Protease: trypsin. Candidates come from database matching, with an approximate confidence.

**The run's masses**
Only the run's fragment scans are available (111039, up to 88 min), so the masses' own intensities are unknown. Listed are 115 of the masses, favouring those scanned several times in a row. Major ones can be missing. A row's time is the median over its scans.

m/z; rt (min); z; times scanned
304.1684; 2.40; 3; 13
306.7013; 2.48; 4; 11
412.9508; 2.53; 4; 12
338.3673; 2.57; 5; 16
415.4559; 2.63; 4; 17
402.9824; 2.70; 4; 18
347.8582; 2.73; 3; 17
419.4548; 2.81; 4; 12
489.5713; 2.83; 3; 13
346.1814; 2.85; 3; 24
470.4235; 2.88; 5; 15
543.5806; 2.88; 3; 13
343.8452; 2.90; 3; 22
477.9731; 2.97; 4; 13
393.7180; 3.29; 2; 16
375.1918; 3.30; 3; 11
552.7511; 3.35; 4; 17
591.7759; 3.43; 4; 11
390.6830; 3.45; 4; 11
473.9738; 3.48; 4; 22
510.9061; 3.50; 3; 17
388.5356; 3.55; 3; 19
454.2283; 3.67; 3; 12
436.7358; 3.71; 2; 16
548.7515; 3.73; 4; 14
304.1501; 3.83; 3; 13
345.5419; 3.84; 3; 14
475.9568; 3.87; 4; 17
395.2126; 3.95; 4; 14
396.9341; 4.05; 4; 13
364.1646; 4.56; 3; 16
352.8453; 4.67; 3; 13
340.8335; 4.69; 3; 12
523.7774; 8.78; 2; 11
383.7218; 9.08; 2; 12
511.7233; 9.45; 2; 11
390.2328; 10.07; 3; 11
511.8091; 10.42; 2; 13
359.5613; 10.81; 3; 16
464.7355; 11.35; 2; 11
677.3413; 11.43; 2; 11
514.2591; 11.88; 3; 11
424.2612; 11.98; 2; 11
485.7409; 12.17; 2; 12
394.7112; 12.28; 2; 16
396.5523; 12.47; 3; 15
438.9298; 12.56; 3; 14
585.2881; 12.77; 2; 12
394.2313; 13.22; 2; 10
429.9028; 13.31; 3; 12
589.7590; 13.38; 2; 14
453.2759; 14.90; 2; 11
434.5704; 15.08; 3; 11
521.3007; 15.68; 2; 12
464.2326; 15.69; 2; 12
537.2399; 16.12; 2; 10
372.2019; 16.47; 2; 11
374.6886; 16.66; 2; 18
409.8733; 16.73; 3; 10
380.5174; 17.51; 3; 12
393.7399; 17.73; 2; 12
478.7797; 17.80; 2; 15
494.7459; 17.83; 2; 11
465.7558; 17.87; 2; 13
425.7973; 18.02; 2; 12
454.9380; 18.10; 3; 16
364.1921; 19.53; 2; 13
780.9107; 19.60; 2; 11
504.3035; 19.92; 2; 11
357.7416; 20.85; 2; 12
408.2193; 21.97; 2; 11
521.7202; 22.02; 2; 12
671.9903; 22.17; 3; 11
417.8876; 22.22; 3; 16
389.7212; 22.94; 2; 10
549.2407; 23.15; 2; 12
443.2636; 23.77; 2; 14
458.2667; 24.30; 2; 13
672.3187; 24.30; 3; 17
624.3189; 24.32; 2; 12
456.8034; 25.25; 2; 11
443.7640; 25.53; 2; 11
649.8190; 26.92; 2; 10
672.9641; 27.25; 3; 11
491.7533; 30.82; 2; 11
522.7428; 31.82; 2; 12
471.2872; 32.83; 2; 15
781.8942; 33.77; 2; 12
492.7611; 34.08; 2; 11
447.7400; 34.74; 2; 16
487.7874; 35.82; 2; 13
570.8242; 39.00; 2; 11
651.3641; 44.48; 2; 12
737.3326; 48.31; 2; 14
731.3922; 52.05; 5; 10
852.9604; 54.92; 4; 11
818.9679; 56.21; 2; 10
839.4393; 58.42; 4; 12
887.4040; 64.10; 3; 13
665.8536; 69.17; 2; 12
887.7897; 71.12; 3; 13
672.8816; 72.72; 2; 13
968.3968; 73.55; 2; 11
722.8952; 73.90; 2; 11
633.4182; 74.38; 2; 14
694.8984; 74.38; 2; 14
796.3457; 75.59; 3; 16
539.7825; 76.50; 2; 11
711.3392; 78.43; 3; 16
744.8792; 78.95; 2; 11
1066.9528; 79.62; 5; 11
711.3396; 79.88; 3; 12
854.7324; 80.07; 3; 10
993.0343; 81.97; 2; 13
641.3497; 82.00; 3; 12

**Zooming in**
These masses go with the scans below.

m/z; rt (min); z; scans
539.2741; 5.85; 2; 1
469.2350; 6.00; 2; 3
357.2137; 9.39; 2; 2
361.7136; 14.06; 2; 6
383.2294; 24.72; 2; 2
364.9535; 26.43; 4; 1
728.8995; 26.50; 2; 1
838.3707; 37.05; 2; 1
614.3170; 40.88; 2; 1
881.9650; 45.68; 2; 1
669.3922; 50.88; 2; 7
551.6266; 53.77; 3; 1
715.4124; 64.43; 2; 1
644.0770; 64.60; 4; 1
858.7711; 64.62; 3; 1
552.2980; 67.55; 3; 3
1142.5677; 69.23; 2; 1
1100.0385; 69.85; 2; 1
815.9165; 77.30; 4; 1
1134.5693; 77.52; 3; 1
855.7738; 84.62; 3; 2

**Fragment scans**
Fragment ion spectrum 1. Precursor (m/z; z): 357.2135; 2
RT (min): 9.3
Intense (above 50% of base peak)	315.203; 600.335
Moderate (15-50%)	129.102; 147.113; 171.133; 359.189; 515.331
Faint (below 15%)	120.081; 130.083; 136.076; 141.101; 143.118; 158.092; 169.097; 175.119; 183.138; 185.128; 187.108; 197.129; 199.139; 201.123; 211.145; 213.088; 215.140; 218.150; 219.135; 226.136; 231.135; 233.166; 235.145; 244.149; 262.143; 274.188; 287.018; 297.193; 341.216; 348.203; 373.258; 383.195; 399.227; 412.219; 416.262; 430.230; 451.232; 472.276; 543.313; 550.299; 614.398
Peak labels: 147.113 (y1+ +K) | 218.150 (y2+ +A) | 315.203 (y3+ +P) | 430.230 (y4+ +D) | 543.313 (y5+ +L) | 600.335 (y6+ +G) | 399.227 (b4+) | 129.102 (y1-H2O+) | 201.123 (y2-NH3+) | 297.193 (y3-H2O+) | 412.219 (y4-H2O+) | 143.118 (a2+) | 141.101 (internal PA-CO) | 169.097 (internal PA) | 213.088 (internal DP) | 383.195 (internal GLDP)
Proposed sequence: LGLDPAK (99%)

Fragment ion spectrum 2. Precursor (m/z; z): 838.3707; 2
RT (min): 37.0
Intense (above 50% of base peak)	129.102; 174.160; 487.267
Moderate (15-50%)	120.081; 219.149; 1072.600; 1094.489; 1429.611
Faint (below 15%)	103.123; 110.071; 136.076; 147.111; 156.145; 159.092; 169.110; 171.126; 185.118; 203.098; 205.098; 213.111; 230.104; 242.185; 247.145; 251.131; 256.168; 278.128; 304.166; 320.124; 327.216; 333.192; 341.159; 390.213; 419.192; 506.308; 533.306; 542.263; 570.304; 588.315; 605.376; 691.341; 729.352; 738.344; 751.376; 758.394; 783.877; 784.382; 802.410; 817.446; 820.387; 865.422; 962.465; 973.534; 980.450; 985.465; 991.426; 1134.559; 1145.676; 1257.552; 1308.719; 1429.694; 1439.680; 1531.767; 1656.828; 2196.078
Peak labels: 147.111 (y1+ +K) | 333.192 (y2+ +W) | 390.213 (y3+ +G) | 487.267 (y4+ +P) | 588.315 (y5+ +T) | 751.376 (y6+ +Y) | 865.422 (y7+ +N) | 980.450 (y8+ +D) | 1094.489 (y9+ +N) | 1257.552 (y10+ +Y) | 1429.611 (y12+ +GD) | 247.145 (b2+ +VF) | 304.166 (b3+ +G) | 419.192 (b4+ +D) | 129.102 (y1-H2O+) | 570.304 (y5-H2O+) | 219.149 (a2+) | 205.098 (internal FG) | 320.124 (internal FGD) | 341.159 (internal PGW) | 120.081 (imm(F)) | 136.076 (imm(Y)) | 159.092 (imm(W))
Proposed sequence: VFGDYNDNYTPGWK (99%)

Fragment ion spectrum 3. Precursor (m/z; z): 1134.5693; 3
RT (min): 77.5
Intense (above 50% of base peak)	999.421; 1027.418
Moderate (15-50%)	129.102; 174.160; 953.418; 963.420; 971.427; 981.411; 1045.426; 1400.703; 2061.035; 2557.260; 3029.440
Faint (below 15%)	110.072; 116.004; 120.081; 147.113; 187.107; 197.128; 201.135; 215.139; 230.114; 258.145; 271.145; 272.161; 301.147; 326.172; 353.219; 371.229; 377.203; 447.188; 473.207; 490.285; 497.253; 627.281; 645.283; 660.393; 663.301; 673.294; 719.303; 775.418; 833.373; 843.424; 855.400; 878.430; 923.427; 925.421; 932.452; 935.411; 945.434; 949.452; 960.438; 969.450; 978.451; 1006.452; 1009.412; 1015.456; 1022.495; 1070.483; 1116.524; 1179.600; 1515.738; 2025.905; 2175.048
Peak labels: 147.113 (y1+ +K) | 377.203 (y3+ +TE) | 490.285 (y4+ +I) | 660.393 (y6+ +GI) | 775.418 (y7+ +D) | 1400.703 (y12+) | 2061.035 (y18+) | 2175.048 (y19+ +N) | 2557.260 (y22+ +PVW) | 3029.440 (y26+) | 371.229 (b4+) | 843.424 (b8+) | 258.145 (y2-H2O+) | 1022.495 (y18-NH3++) | 353.219 (b4-H2O+) | 129.102 (a2+) | 272.161 (internal GIT) | 326.172 (internal PLD) | 447.188 (internal PSFD) | 473.207 (internal PLDM(+15.99)) | 497.253 (internal PVWN) | 110.072 (imm(H)) | 120.081 (imm(F))
Proposed sequence: VGITPLDM(+15.99)PVWNPSFDITPHDYIDGIITEK via the M+2 peak (70%) or VGITP(+15.99)LDMPVWNPSFDITPHDYIDGIITEK via the M+2 peak (20%)

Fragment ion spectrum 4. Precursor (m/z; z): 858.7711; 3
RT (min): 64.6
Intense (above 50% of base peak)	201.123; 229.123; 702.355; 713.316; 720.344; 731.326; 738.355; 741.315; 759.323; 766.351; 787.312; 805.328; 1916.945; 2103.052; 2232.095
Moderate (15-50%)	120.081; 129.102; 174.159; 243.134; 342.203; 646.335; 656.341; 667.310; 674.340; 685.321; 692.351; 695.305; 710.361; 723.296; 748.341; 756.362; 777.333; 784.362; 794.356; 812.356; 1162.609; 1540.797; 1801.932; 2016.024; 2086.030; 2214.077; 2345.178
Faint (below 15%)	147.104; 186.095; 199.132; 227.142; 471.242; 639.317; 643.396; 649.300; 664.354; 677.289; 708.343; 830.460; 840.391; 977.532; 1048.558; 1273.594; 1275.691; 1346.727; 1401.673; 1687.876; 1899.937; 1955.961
Peak labels: 702.355 (y6+) | 830.460 (y7+ +K) | 977.532 (y8+ +F) | 1048.558 (y9+ +A) | 1162.609 (y10+ +N) | 1275.691 (y11+ +L) | 1346.727 (y12+ +A) | 1540.797 (y14+ +GH) | 1687.876 (y15+ +F) | 1801.932 (y16+ +N) | 1916.945 (y17+ +D) | 2016.024 (y18+ +V) | 2103.052 (y19+ +S) | 2232.095 (y20+ +E) | 2345.178 (y21+ +L) | 229.123 (b2+ +DL) | 342.203 (b3+ +L) | 471.242 (b4+ +E) | 129.102 (y1-H2O+) | 1899.937 (y17-NH3+) | 2086.030 (y19-NH3+) | 2214.077 (y20-H2O+) | 201.123 (a2+) | 120.081 (imm(F))
Proposed sequence: DLLESVDNFGHALNAFKPETVEK via the M+1 peak (99%)

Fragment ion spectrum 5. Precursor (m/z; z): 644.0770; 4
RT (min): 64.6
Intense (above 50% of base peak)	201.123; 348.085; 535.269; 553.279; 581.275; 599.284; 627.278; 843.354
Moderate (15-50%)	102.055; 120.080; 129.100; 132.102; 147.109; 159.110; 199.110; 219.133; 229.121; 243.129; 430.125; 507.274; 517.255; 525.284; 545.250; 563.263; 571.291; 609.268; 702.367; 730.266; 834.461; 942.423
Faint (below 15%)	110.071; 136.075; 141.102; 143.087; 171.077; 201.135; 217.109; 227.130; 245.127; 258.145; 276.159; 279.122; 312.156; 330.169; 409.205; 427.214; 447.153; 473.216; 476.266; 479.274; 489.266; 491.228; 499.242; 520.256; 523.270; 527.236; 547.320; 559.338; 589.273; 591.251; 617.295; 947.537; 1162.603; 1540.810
Peak labels: 276.159 (y2+ +EK) | 476.266 (y4+ +TV) | 702.367 (y6+ +PE) | 489.266 (y8++ +FK) | 1162.603 (y10+ +NA) | 1540.810 (y14+) | 229.121 (b2+ +DL) | 258.145 (y2-H2O+) | 201.123 (a2+) | 102.055 (imm(E)) | 110.071 (imm(H)) | 120.080 (imm(F))
Proposed sequence: DLLESVDNFGHALNAFKPETVEK (90%)

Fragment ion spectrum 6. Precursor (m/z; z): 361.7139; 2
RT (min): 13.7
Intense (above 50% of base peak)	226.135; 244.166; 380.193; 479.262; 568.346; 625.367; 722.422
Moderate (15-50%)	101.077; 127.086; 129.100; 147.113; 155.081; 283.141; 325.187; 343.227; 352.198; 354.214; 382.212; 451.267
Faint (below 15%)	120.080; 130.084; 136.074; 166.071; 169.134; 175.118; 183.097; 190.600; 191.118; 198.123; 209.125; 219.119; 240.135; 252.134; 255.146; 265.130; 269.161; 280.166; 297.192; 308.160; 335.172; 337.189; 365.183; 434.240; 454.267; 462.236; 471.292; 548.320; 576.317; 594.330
Peak labels: 147.113 (y1+ +K) | 244.166 (y2+ +P) | 471.292 (y4+ +QV) | 568.346 (y5+ +P) | 625.367 (y6+ +G) | 155.081 (b2+ +PG) | 252.134 (b3+ +P) | 380.193 (b4+ +Q) | 479.262 (b5+ +V) | 576.317 (b6+ +P) | 130.084 (y1-NH3+) | 454.267 (y4-NH3+) | 462.236 (b5-NH3+) | 127.086 (a2+) | 352.198 (a4+) | 451.267 (a5+) | 548.320 (a6+) | 722.422 (precursor+) | 283.141 (internal GPQ) | 325.187 (internal PQV) | 382.212 (internal GPQV)
Proposed sequence: PGPQVPK (99%)

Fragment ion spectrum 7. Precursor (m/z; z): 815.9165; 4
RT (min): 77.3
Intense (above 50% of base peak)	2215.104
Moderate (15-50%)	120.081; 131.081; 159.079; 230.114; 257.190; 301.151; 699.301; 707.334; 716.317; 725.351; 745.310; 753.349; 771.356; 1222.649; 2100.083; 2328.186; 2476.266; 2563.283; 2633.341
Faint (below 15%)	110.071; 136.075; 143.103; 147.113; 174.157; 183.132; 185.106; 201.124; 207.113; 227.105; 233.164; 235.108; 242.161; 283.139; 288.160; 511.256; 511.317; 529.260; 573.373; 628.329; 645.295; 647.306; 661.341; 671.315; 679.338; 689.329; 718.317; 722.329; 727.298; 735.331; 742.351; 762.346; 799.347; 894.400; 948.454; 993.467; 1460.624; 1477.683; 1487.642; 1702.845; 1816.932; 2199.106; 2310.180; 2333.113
Peak labels: 147.113 (y1+ +K) | 573.373 (y5+) | 1222.649 (y10+) | 1702.845 (y14+) | 2100.083 (y18+) | 2215.104 (y19+ +N(+0.98)) | 2328.186 (y20+ +L) | 2633.341 (y23+ +ASF) | 159.079 (b2+ +SA) | 230.114 (b3+ +A) | 301.151 (b4+ +A) | 529.260 (b6+ +VE) | 628.329 (b7+ +V) | 2310.180 (y20-H2O+) | 283.139 (b4-H2O+) | 511.256 (b6-H2O+) | 131.081 (a2+) | 207.113 (internal SF-CO) | 227.105 (internal PE) | 235.108 (internal SF) | 110.071 (imm(H)) | 120.081 (imm(F))
Proposed sequence: SAAAVEVASFLN(+0.98)GNIIEHDVPEEFFANLKK (70%) or SAAAVEVASFLNGN(+0.98)IIEHDVPEEFFANLKK (5%)

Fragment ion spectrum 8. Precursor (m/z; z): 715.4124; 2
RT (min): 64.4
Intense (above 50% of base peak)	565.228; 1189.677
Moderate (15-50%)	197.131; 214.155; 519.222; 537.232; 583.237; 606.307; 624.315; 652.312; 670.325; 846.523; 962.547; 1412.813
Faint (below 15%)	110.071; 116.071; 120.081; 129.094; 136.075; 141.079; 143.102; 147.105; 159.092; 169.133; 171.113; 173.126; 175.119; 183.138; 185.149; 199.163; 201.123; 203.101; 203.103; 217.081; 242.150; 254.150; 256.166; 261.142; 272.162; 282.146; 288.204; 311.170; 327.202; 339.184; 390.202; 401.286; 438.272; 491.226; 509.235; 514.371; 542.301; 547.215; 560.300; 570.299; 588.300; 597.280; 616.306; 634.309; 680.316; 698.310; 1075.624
Peak labels: 175.119 (y1+ +R) | 288.204 (y2+ +L) | 401.286 (y3+ +L) | 514.371 (y4+ +I) | 846.523 (y7+ +ANF) | 242.150 (b2+ +QL) | 282.146 (b3-NH3+) | 214.155 (a2+) | 120.081 (imm(F))
Proposed sequence: QLGGLDANFILLR (90%)

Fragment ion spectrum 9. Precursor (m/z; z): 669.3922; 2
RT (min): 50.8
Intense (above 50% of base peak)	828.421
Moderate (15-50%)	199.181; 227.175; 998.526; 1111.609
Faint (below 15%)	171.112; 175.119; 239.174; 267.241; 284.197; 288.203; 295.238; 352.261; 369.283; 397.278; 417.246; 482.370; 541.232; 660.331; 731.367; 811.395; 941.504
Peak labels: 175.119 (y1+ +R) | 288.203 (y2+ +L) | 417.246 (y3+ +E) | 660.331 (y5+ +QD) | 731.367 (y6+ +A) | 828.421 (y7+ +P) | 941.504 (y8+ +L) | 998.526 (y9+ +G) | 1111.609 (y10+ +I) | 227.175 (b2+ +LL) | 397.278 (b4+ +IG) | 811.395 (y7-NH3+) | 199.181 (a2+) | 369.283 (a4+) | 171.112 (internal IG) | 284.197 (internal LIG)
Proposed sequence: LLIGLPAQDELR (99%)

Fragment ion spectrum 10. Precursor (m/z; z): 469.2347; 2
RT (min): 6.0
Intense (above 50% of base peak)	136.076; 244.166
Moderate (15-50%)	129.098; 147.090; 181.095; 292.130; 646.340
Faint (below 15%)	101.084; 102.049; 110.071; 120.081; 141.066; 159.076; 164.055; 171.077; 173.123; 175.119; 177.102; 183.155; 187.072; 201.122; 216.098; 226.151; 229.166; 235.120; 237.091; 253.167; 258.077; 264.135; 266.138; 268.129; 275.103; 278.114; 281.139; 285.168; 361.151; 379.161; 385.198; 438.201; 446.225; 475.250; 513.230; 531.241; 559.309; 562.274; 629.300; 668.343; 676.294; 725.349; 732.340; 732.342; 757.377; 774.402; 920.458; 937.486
Peak labels: 244.166 (y2+ +PK) | 446.225 (y4+ +SD) | 559.309 (y5+ +L) | 646.340 (y6+ +S) | 774.402 (y7+ +Q) | 292.130 (b2+ +YQ) | 379.161 (b3+ +S) | 757.377 (y7-NH3+) | 275.103 (b2-NH3+) | 361.151 (b3-H2O+) | 676.294 (b6-H2O+) | 264.135 (a2+) | 201.122 (internal SL) | 216.098 (internal QS) | 136.076 (imm(Y))
Proposed sequence: YQSLSDPK (99%)

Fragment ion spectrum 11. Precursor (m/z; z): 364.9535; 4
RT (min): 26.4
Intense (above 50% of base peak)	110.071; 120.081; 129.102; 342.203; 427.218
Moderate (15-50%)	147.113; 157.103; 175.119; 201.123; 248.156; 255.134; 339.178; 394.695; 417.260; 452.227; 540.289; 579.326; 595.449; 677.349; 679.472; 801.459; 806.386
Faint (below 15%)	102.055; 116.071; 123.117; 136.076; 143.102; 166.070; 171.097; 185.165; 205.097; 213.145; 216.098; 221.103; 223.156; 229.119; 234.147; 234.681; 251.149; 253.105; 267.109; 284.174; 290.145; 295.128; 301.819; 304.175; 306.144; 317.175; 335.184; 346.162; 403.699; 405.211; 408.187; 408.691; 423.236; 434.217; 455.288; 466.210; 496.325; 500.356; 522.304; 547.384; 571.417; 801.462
Peak labels: 175.119 (y1+ +R) | 290.145 (y2+ +D) | 540.289 (y4+ +IH) | 677.349 (y5+ +H) | 339.178 (y5++) | 806.386 (y6+ +E) | 403.699 (y6++) | 452.227 (y7++ +P) | 301.819 (y7+++) | 342.203 (b3+ +ILD) | 455.288 (b4+ +L) | 394.695 (y6-H2O++) | 102.055 (imm(E)) | 110.071 (imm(H))
Proposed sequence: ILDLVPEHIHDR (99%)

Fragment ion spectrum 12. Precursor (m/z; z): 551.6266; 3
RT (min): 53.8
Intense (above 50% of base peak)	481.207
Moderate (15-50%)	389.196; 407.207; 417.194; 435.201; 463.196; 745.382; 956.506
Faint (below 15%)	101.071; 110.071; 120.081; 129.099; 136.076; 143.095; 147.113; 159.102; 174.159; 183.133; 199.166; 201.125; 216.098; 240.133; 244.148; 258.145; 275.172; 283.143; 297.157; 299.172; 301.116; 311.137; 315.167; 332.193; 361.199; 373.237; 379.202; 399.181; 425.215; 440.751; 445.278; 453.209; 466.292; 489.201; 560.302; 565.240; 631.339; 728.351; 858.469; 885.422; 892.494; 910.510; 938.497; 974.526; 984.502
Peak labels: 147.113 (y1+ +K) | 275.172 (y2+ +Q) | 332.193 (y3+ +G) | 445.278 (y4+ +L) | 560.302 (y5+ +D) | 631.339 (y6+ +A) | 745.382 (y7+ +N) | 858.469 (y8+ +L) | 315.167 (b3+ +VSQ) | 258.145 (y2-NH3+) | 728.351 (y7-NH3+) | 297.157 (b3-H2O+) | 299.172 (internal LNA) | 301.116 (internal NAD) | 101.071 (imm(Q)) | 120.081 (imm(F)) | 136.076 (imm(Y))
Proposed sequence: VSQYFGLLNADLGQK (99%)

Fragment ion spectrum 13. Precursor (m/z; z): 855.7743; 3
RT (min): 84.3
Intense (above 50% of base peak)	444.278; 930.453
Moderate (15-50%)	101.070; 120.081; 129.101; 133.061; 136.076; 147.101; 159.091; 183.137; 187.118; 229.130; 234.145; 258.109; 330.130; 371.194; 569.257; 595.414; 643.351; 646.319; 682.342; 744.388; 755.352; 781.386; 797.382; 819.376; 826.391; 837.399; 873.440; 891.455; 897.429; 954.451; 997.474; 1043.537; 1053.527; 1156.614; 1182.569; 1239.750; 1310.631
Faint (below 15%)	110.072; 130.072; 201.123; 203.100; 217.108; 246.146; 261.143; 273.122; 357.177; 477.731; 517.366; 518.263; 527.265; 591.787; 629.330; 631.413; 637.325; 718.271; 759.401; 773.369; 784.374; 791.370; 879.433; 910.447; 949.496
Peak labels: 234.145 (y2+ +SK) | 444.278 (y4+ +PL) | 744.388 (y7+ +DGQ) | 873.440 (y8+ +E) | 930.453 (y9+ +G) | 1043.537 (y10+ +L) | 1156.614 (y11+ +I) | 569.257 (b5+) | 682.342 (b6+ +I) | 897.429 (b8+ +SQ) | 954.451 (b9+ +G) | 1053.527 (b10+ +V) | 1182.569 (b11+ +E) | 1310.631 (b12+ +Q) | 129.101 (y1-H2O+) | 879.433 (b8-H2O+) | 273.122 (internal SQG) | 357.177 (internal VEQ) | 371.194 (internal EQI) | 101.070 (imm(Q))
Proposed sequence: DPVEQISQGVEQVILGEDGQPLSK (95%)

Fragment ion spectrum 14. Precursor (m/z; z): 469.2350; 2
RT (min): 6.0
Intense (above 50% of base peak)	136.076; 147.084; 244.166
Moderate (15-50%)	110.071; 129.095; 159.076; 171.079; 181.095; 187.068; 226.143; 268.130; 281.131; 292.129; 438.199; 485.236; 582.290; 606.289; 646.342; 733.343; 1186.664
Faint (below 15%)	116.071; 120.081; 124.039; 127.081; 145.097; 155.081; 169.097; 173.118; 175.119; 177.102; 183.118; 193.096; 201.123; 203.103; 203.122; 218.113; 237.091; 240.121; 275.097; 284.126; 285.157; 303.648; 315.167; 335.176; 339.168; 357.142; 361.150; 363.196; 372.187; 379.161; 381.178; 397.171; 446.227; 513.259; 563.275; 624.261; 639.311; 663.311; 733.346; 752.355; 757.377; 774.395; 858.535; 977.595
The same precursor as scan 10 and at about the same time. Shared peaks include that scan's b2+, b3+, y2+, y4+, y6+ and y7+.
Peak labels: 244.166 (y2+ +PK) | 446.227 (y4+ +SD) | 646.342 (y6+ +SL) | 774.395 (y7+ +Q) | 292.129 (b2+ +YQ) | 379.161 (b3+ +S) | 757.377 (y7-NH3+) | 361.150 (b3-H2O+) | 136.076 (imm(Y))
Proposed sequence: YQSLSDPK (98%)

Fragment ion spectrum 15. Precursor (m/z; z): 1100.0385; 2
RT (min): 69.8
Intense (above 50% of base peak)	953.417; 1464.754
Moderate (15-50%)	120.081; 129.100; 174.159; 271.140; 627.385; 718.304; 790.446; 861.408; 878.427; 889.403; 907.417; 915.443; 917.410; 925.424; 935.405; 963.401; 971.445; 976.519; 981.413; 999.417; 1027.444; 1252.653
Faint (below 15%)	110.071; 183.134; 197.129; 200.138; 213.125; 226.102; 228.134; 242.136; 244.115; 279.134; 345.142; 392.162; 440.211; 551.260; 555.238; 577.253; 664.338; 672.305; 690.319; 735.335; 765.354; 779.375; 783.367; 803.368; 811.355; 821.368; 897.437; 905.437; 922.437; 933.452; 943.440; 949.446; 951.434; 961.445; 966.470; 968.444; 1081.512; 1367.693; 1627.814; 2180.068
Peak labels: 627.385 (y5+) | 790.446 (y6+ +Y) | 976.519 (y7+ +W) | 1252.653 (y9+ +YI) | 1367.693 (y10+ +D) | 1464.754 (y11+ +P) | 1627.814 (y12+ +Y) | 228.134 (b2+ +QV) | 735.335 (b6+) | 440.211 (b4-H2O+) | 555.238 (b5-NH3+) | 718.304 (b6-NH3+) | 200.138 (a2+) | 345.142 (internal TEN)
Proposed sequence: QVTENYPDYIWYPEILR (99%)

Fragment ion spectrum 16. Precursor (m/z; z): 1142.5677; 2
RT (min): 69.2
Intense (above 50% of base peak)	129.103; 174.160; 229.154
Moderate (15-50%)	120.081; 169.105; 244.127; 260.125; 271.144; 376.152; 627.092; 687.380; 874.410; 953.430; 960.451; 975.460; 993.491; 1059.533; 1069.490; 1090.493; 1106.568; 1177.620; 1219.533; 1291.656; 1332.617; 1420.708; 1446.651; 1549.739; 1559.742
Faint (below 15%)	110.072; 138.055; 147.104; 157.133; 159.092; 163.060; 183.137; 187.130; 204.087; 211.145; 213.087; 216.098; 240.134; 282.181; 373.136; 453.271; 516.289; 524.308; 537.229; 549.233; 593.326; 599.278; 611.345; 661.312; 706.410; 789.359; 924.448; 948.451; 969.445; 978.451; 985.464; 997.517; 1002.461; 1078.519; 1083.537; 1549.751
Peak labels: 516.289 (y4+) | 874.410 (y7+ +NED) | 1090.493 (y9+ +SE) | 1219.533 (y10+ +E) | 1332.617 (y11+ +L) | 1446.651 (y12+ +N) | 1559.742 (y13+ +L) | 1106.568 (y19++) | 282.181 (b3+ +API) | 524.308 (b5+ +IE) | 611.345 (b6+ +S) | 593.326 (b6-H2O+) | 706.410 (b7-H2O+)
Proposed sequence: APIIESILNLESENEDNNIR via the M+1 peak (90%)

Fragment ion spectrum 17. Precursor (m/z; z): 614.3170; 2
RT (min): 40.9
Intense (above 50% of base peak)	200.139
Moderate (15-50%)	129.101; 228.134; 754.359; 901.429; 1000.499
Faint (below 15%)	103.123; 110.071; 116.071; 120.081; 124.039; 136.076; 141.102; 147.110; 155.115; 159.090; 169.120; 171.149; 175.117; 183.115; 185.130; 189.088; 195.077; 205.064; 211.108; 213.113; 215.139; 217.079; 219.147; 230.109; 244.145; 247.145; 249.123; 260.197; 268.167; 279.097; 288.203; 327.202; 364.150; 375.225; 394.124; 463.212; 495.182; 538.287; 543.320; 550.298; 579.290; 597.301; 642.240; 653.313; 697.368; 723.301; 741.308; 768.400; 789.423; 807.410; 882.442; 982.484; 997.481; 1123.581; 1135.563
Peak labels: 260.197 (y2+ +IK) | 375.225 (y3+ +D) | 538.287 (y4+ +Y) | 653.313 (y5+ +D) | 754.359 (y6+ +T) | 901.429 (y7+ +F) | 1000.499 (y8+ +V) | 228.134 (b2+ +NI) | 327.202 (b3+ +V) | 129.101 (y1-H2O+) | 982.484 (y8-H2O+) | 211.108 (b2-NH3+) | 200.139 (a2+) | 247.145 (internal VF) | 249.123 (internal FT) | 279.097 (internal DY) | 364.150 (internal FTD) | 394.124 (internal DYD) | 120.081 (imm(F)) | 136.076 (imm(Y))
Proposed sequence: NIVFTDYDIK (99%)

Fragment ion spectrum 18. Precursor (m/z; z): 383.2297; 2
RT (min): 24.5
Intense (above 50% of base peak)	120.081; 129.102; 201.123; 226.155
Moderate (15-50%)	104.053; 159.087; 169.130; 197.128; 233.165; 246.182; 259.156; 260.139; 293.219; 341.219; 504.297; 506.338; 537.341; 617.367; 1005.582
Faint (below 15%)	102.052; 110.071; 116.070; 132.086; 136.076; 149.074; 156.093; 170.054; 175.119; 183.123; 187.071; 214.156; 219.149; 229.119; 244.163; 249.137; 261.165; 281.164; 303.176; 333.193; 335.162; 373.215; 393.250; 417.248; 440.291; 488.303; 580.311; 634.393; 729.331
Peak labels: 116.070 (y1+ +P) | 244.163 (y2+ +K) | 341.219 (y3+ +P) | 440.291 (y4+ +V) | 537.341 (y5+ +P) | 229.119 (b2+ +DI) | 226.155 (y2-H2O+) | 201.123 (a2+)
Proposed sequence: DIPVPKP (45%) or DLPVPKP (45%)

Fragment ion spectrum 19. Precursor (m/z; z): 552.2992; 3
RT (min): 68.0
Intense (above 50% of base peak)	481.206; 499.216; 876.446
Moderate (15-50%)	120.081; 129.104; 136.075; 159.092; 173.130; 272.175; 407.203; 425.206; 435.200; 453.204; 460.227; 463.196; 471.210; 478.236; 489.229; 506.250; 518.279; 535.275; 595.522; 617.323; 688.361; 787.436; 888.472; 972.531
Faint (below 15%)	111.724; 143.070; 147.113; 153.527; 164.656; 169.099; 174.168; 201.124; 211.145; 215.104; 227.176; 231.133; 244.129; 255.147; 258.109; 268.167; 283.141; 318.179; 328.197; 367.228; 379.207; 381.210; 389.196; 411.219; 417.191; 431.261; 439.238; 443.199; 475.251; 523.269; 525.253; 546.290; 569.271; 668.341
Peak labels: 147.113 (y1+ +K) | 318.179 (y3+ +GN) | 431.261 (y4+ +L) | 546.290 (y5+ +D) | 617.323 (y6+ +A) | 688.361 (y7+ +A) | 787.436 (y8+ +V) | 888.472 (y9+ +T) | 215.104 (b2+ +VD) | 569.271 (b5+ +WPA) | 668.341 (b6+ +V) | 129.104 (y1-H2O+) | 244.129 (y2-NH3+) | 159.092 (imm(W))
Proposed sequence: VDWPAVVTVAADLGNK (99%)

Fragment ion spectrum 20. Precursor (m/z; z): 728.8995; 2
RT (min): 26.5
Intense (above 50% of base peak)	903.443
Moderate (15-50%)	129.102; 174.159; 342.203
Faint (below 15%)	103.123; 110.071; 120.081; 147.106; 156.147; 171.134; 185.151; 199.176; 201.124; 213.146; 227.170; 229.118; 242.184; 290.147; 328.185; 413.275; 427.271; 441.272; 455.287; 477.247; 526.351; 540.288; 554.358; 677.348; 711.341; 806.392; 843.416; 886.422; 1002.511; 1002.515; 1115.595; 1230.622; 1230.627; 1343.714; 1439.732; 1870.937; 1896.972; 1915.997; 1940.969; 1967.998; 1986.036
The same neutral mass as scan 11, at another charge and at about the same time. Shared peaks include scan 11's b3+, b4+, y2+, y4+, y5+ and y6+.
Peak labels: 290.147 (y2+ +DR) | 540.288 (y4+ +IH) | 677.348 (y5+ +H) | 806.392 (y6+ +E) | 903.443 (y7+ +P) | 1002.511 (y8+ +V) | 1115.595 (y9+ +L) | 1230.622 (y10+ +D) | 1343.714 (y11+ +L) | 342.203 (b3+ +ILD) | 455.287 (b4+ +L) | 554.358 (b5+ +V) | 886.422 (y7-NH3+) | 201.124 (internal LD-CO) | 229.118 (internal LD) | 328.185 (internal DLV) | 441.272 (internal LDLV) | 477.247 (internal PEHI) | 110.071 (imm(H))
Proposed sequence: ILDLVPEHIHDR (99%)

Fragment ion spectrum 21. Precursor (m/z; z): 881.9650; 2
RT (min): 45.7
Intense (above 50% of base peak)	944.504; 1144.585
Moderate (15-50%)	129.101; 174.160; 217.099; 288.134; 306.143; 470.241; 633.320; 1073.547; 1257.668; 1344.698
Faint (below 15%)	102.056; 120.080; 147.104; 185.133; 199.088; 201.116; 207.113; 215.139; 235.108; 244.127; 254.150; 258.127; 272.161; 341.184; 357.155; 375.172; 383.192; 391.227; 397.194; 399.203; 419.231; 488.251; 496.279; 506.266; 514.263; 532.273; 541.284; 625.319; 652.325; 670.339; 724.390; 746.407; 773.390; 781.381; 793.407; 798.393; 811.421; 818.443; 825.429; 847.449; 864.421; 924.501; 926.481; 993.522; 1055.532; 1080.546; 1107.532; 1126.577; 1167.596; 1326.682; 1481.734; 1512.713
Peak labels: 532.273 (y4+) | 633.320 (y5+ +T) | 746.407 (y6+ +L) | 847.449 (y7+ +T) | 944.504 (y8+ +P) | 1073.547 (y9+ +E) | 1144.585 (y10+ +A) | 1257.668 (y11+ +I) | 1344.698 (y12+ +S) | 235.108 (b2+ +FS) | 306.143 (b3+ +A) | 419.231 (b4+ +L) | 506.266 (b5+ +S) | 129.101 (y1-H2O+) | 514.263 (y4-H2O+) | 1055.532 (y9-H2O+) | 1126.577 (y10-H2O+) | 1326.682 (y12-H2O+) | 217.099 (b2-H2O+) | 288.134 (b3-H2O+) | 488.251 (b5-H2O+) | 207.113 (a2+) | 215.139 (internal TL) | 254.150 (internal SAL-H2O) | 272.161 (internal SAL) | 670.339 (internal PTLTQE) | 102.056 (imm(E)) | 120.080 (imm(F))
Proposed sequence: FSALSIAEPTLTQEQK (99%)

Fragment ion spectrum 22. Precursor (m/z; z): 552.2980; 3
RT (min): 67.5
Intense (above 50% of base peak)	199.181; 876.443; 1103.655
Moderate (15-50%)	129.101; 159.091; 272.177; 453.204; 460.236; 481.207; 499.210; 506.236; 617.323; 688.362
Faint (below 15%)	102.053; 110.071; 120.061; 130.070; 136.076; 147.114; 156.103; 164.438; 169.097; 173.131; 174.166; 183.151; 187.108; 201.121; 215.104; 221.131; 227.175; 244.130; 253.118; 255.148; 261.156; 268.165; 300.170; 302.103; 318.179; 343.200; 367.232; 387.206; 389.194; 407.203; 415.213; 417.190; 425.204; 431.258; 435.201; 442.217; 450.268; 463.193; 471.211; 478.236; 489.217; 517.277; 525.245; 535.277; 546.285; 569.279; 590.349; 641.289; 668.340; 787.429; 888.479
The same precursor as scan 19 and at about the same time. Shared peaks include scan 19's y1+, y3+, y4+, y5+, y6+, y7+, y8+ and y9+.
Peak labels: 147.114 (y1+ +K) | 261.156 (y2+ +N) | 318.179 (y3+ +G) | 431.258 (y4+ +L) | 546.285 (y5+ +D) | 617.323 (y6+ +A) | 688.362 (y7+ +A) | 787.429 (y8+ +V) | 888.479 (y9+ +T) | 215.104 (b2+ +VD) | 569.279 (b5+ +WPA) | 668.340 (b6+ +V) | 129.101 (y1-H2O+) | 244.130 (y2-NH3+) | 187.108 (a2+) | 159.091 (imm(W))
Proposed sequence: VDWPAVVTVAADLGNK (99%)

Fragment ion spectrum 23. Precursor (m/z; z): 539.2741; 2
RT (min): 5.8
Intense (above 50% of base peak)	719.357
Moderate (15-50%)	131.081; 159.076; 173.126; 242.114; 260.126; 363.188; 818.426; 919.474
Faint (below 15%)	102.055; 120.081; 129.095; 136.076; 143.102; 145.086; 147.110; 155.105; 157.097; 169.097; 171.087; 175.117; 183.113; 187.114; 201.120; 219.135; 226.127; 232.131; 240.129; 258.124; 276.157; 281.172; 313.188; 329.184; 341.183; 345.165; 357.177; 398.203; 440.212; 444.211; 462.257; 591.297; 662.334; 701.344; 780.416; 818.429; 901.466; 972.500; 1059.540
Peak labels: 276.157 (y2+ +EK) | 363.188 (y3+ +S) | 462.257 (y4+ +V) | 591.297 (y5+ +E) | 662.334 (y6+ +A) | 719.357 (y7+ +G) | 818.426 (y8+ +V) | 919.474 (y9+ +T) | 159.076 (b2+ +SA) | 260.126 (b3+ +T) | 701.344 (y7-H2O+) | 901.466 (y9-H2O+) | 972.500 (y10-H2O+) | 242.114 (b3-H2O+) | 341.183 (b4-H2O+) | 398.203 (b5-H2O+) | 131.081 (a2+) | 232.131 (a3+) | 157.097 (internal VG) | 329.184 (internal ATVG) | 357.177 (internal VGAE) | 102.055 (imm(E))
Proposed sequence: SATVGAEVSEK (99%)

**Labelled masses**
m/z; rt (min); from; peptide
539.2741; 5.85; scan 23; SATVGAEVSEK
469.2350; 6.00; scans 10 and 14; YQSLSDPK
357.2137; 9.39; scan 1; LGLDPAK
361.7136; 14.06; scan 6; PGPQVPK
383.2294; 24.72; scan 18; DIPVPKP (I or L uncertain)
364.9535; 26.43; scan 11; ILDLVPEHIHDR
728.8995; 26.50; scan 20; ILDLVPEHIHDR
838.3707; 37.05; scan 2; VFGDYNDNYTPGWK
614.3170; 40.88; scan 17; NIVFTDYDIK
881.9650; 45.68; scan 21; FSALSIAEPTLTQEQK
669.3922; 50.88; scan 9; LLIGLPAQDELR
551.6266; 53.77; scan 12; VSQYFGLLNADLGQK
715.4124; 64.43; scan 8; QLGGLDANFILLR
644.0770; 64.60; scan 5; DLLESVDNFGHALNAFKPETVEK
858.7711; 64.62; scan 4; DLLESVDNFGHALNAFKPETVEK via the M+1 peak
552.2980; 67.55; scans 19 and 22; VDWPAVVTVAADLGNK
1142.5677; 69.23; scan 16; APIIESILNLESENEDNNIR via the M+1 peak
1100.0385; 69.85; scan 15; QVTENYPDYIWYPEILR
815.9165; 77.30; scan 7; SAAAVEVASFLN(+0.98)GNIIEHDVPEEFFANLKK (uncertain)
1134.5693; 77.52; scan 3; VGITPLDM(+15.99)PVWNPSFDITPHDYIDGIITEK via the M+2 peak (site uncertain)
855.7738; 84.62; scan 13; DPVEQISQGVEQVILGEDGQPLSK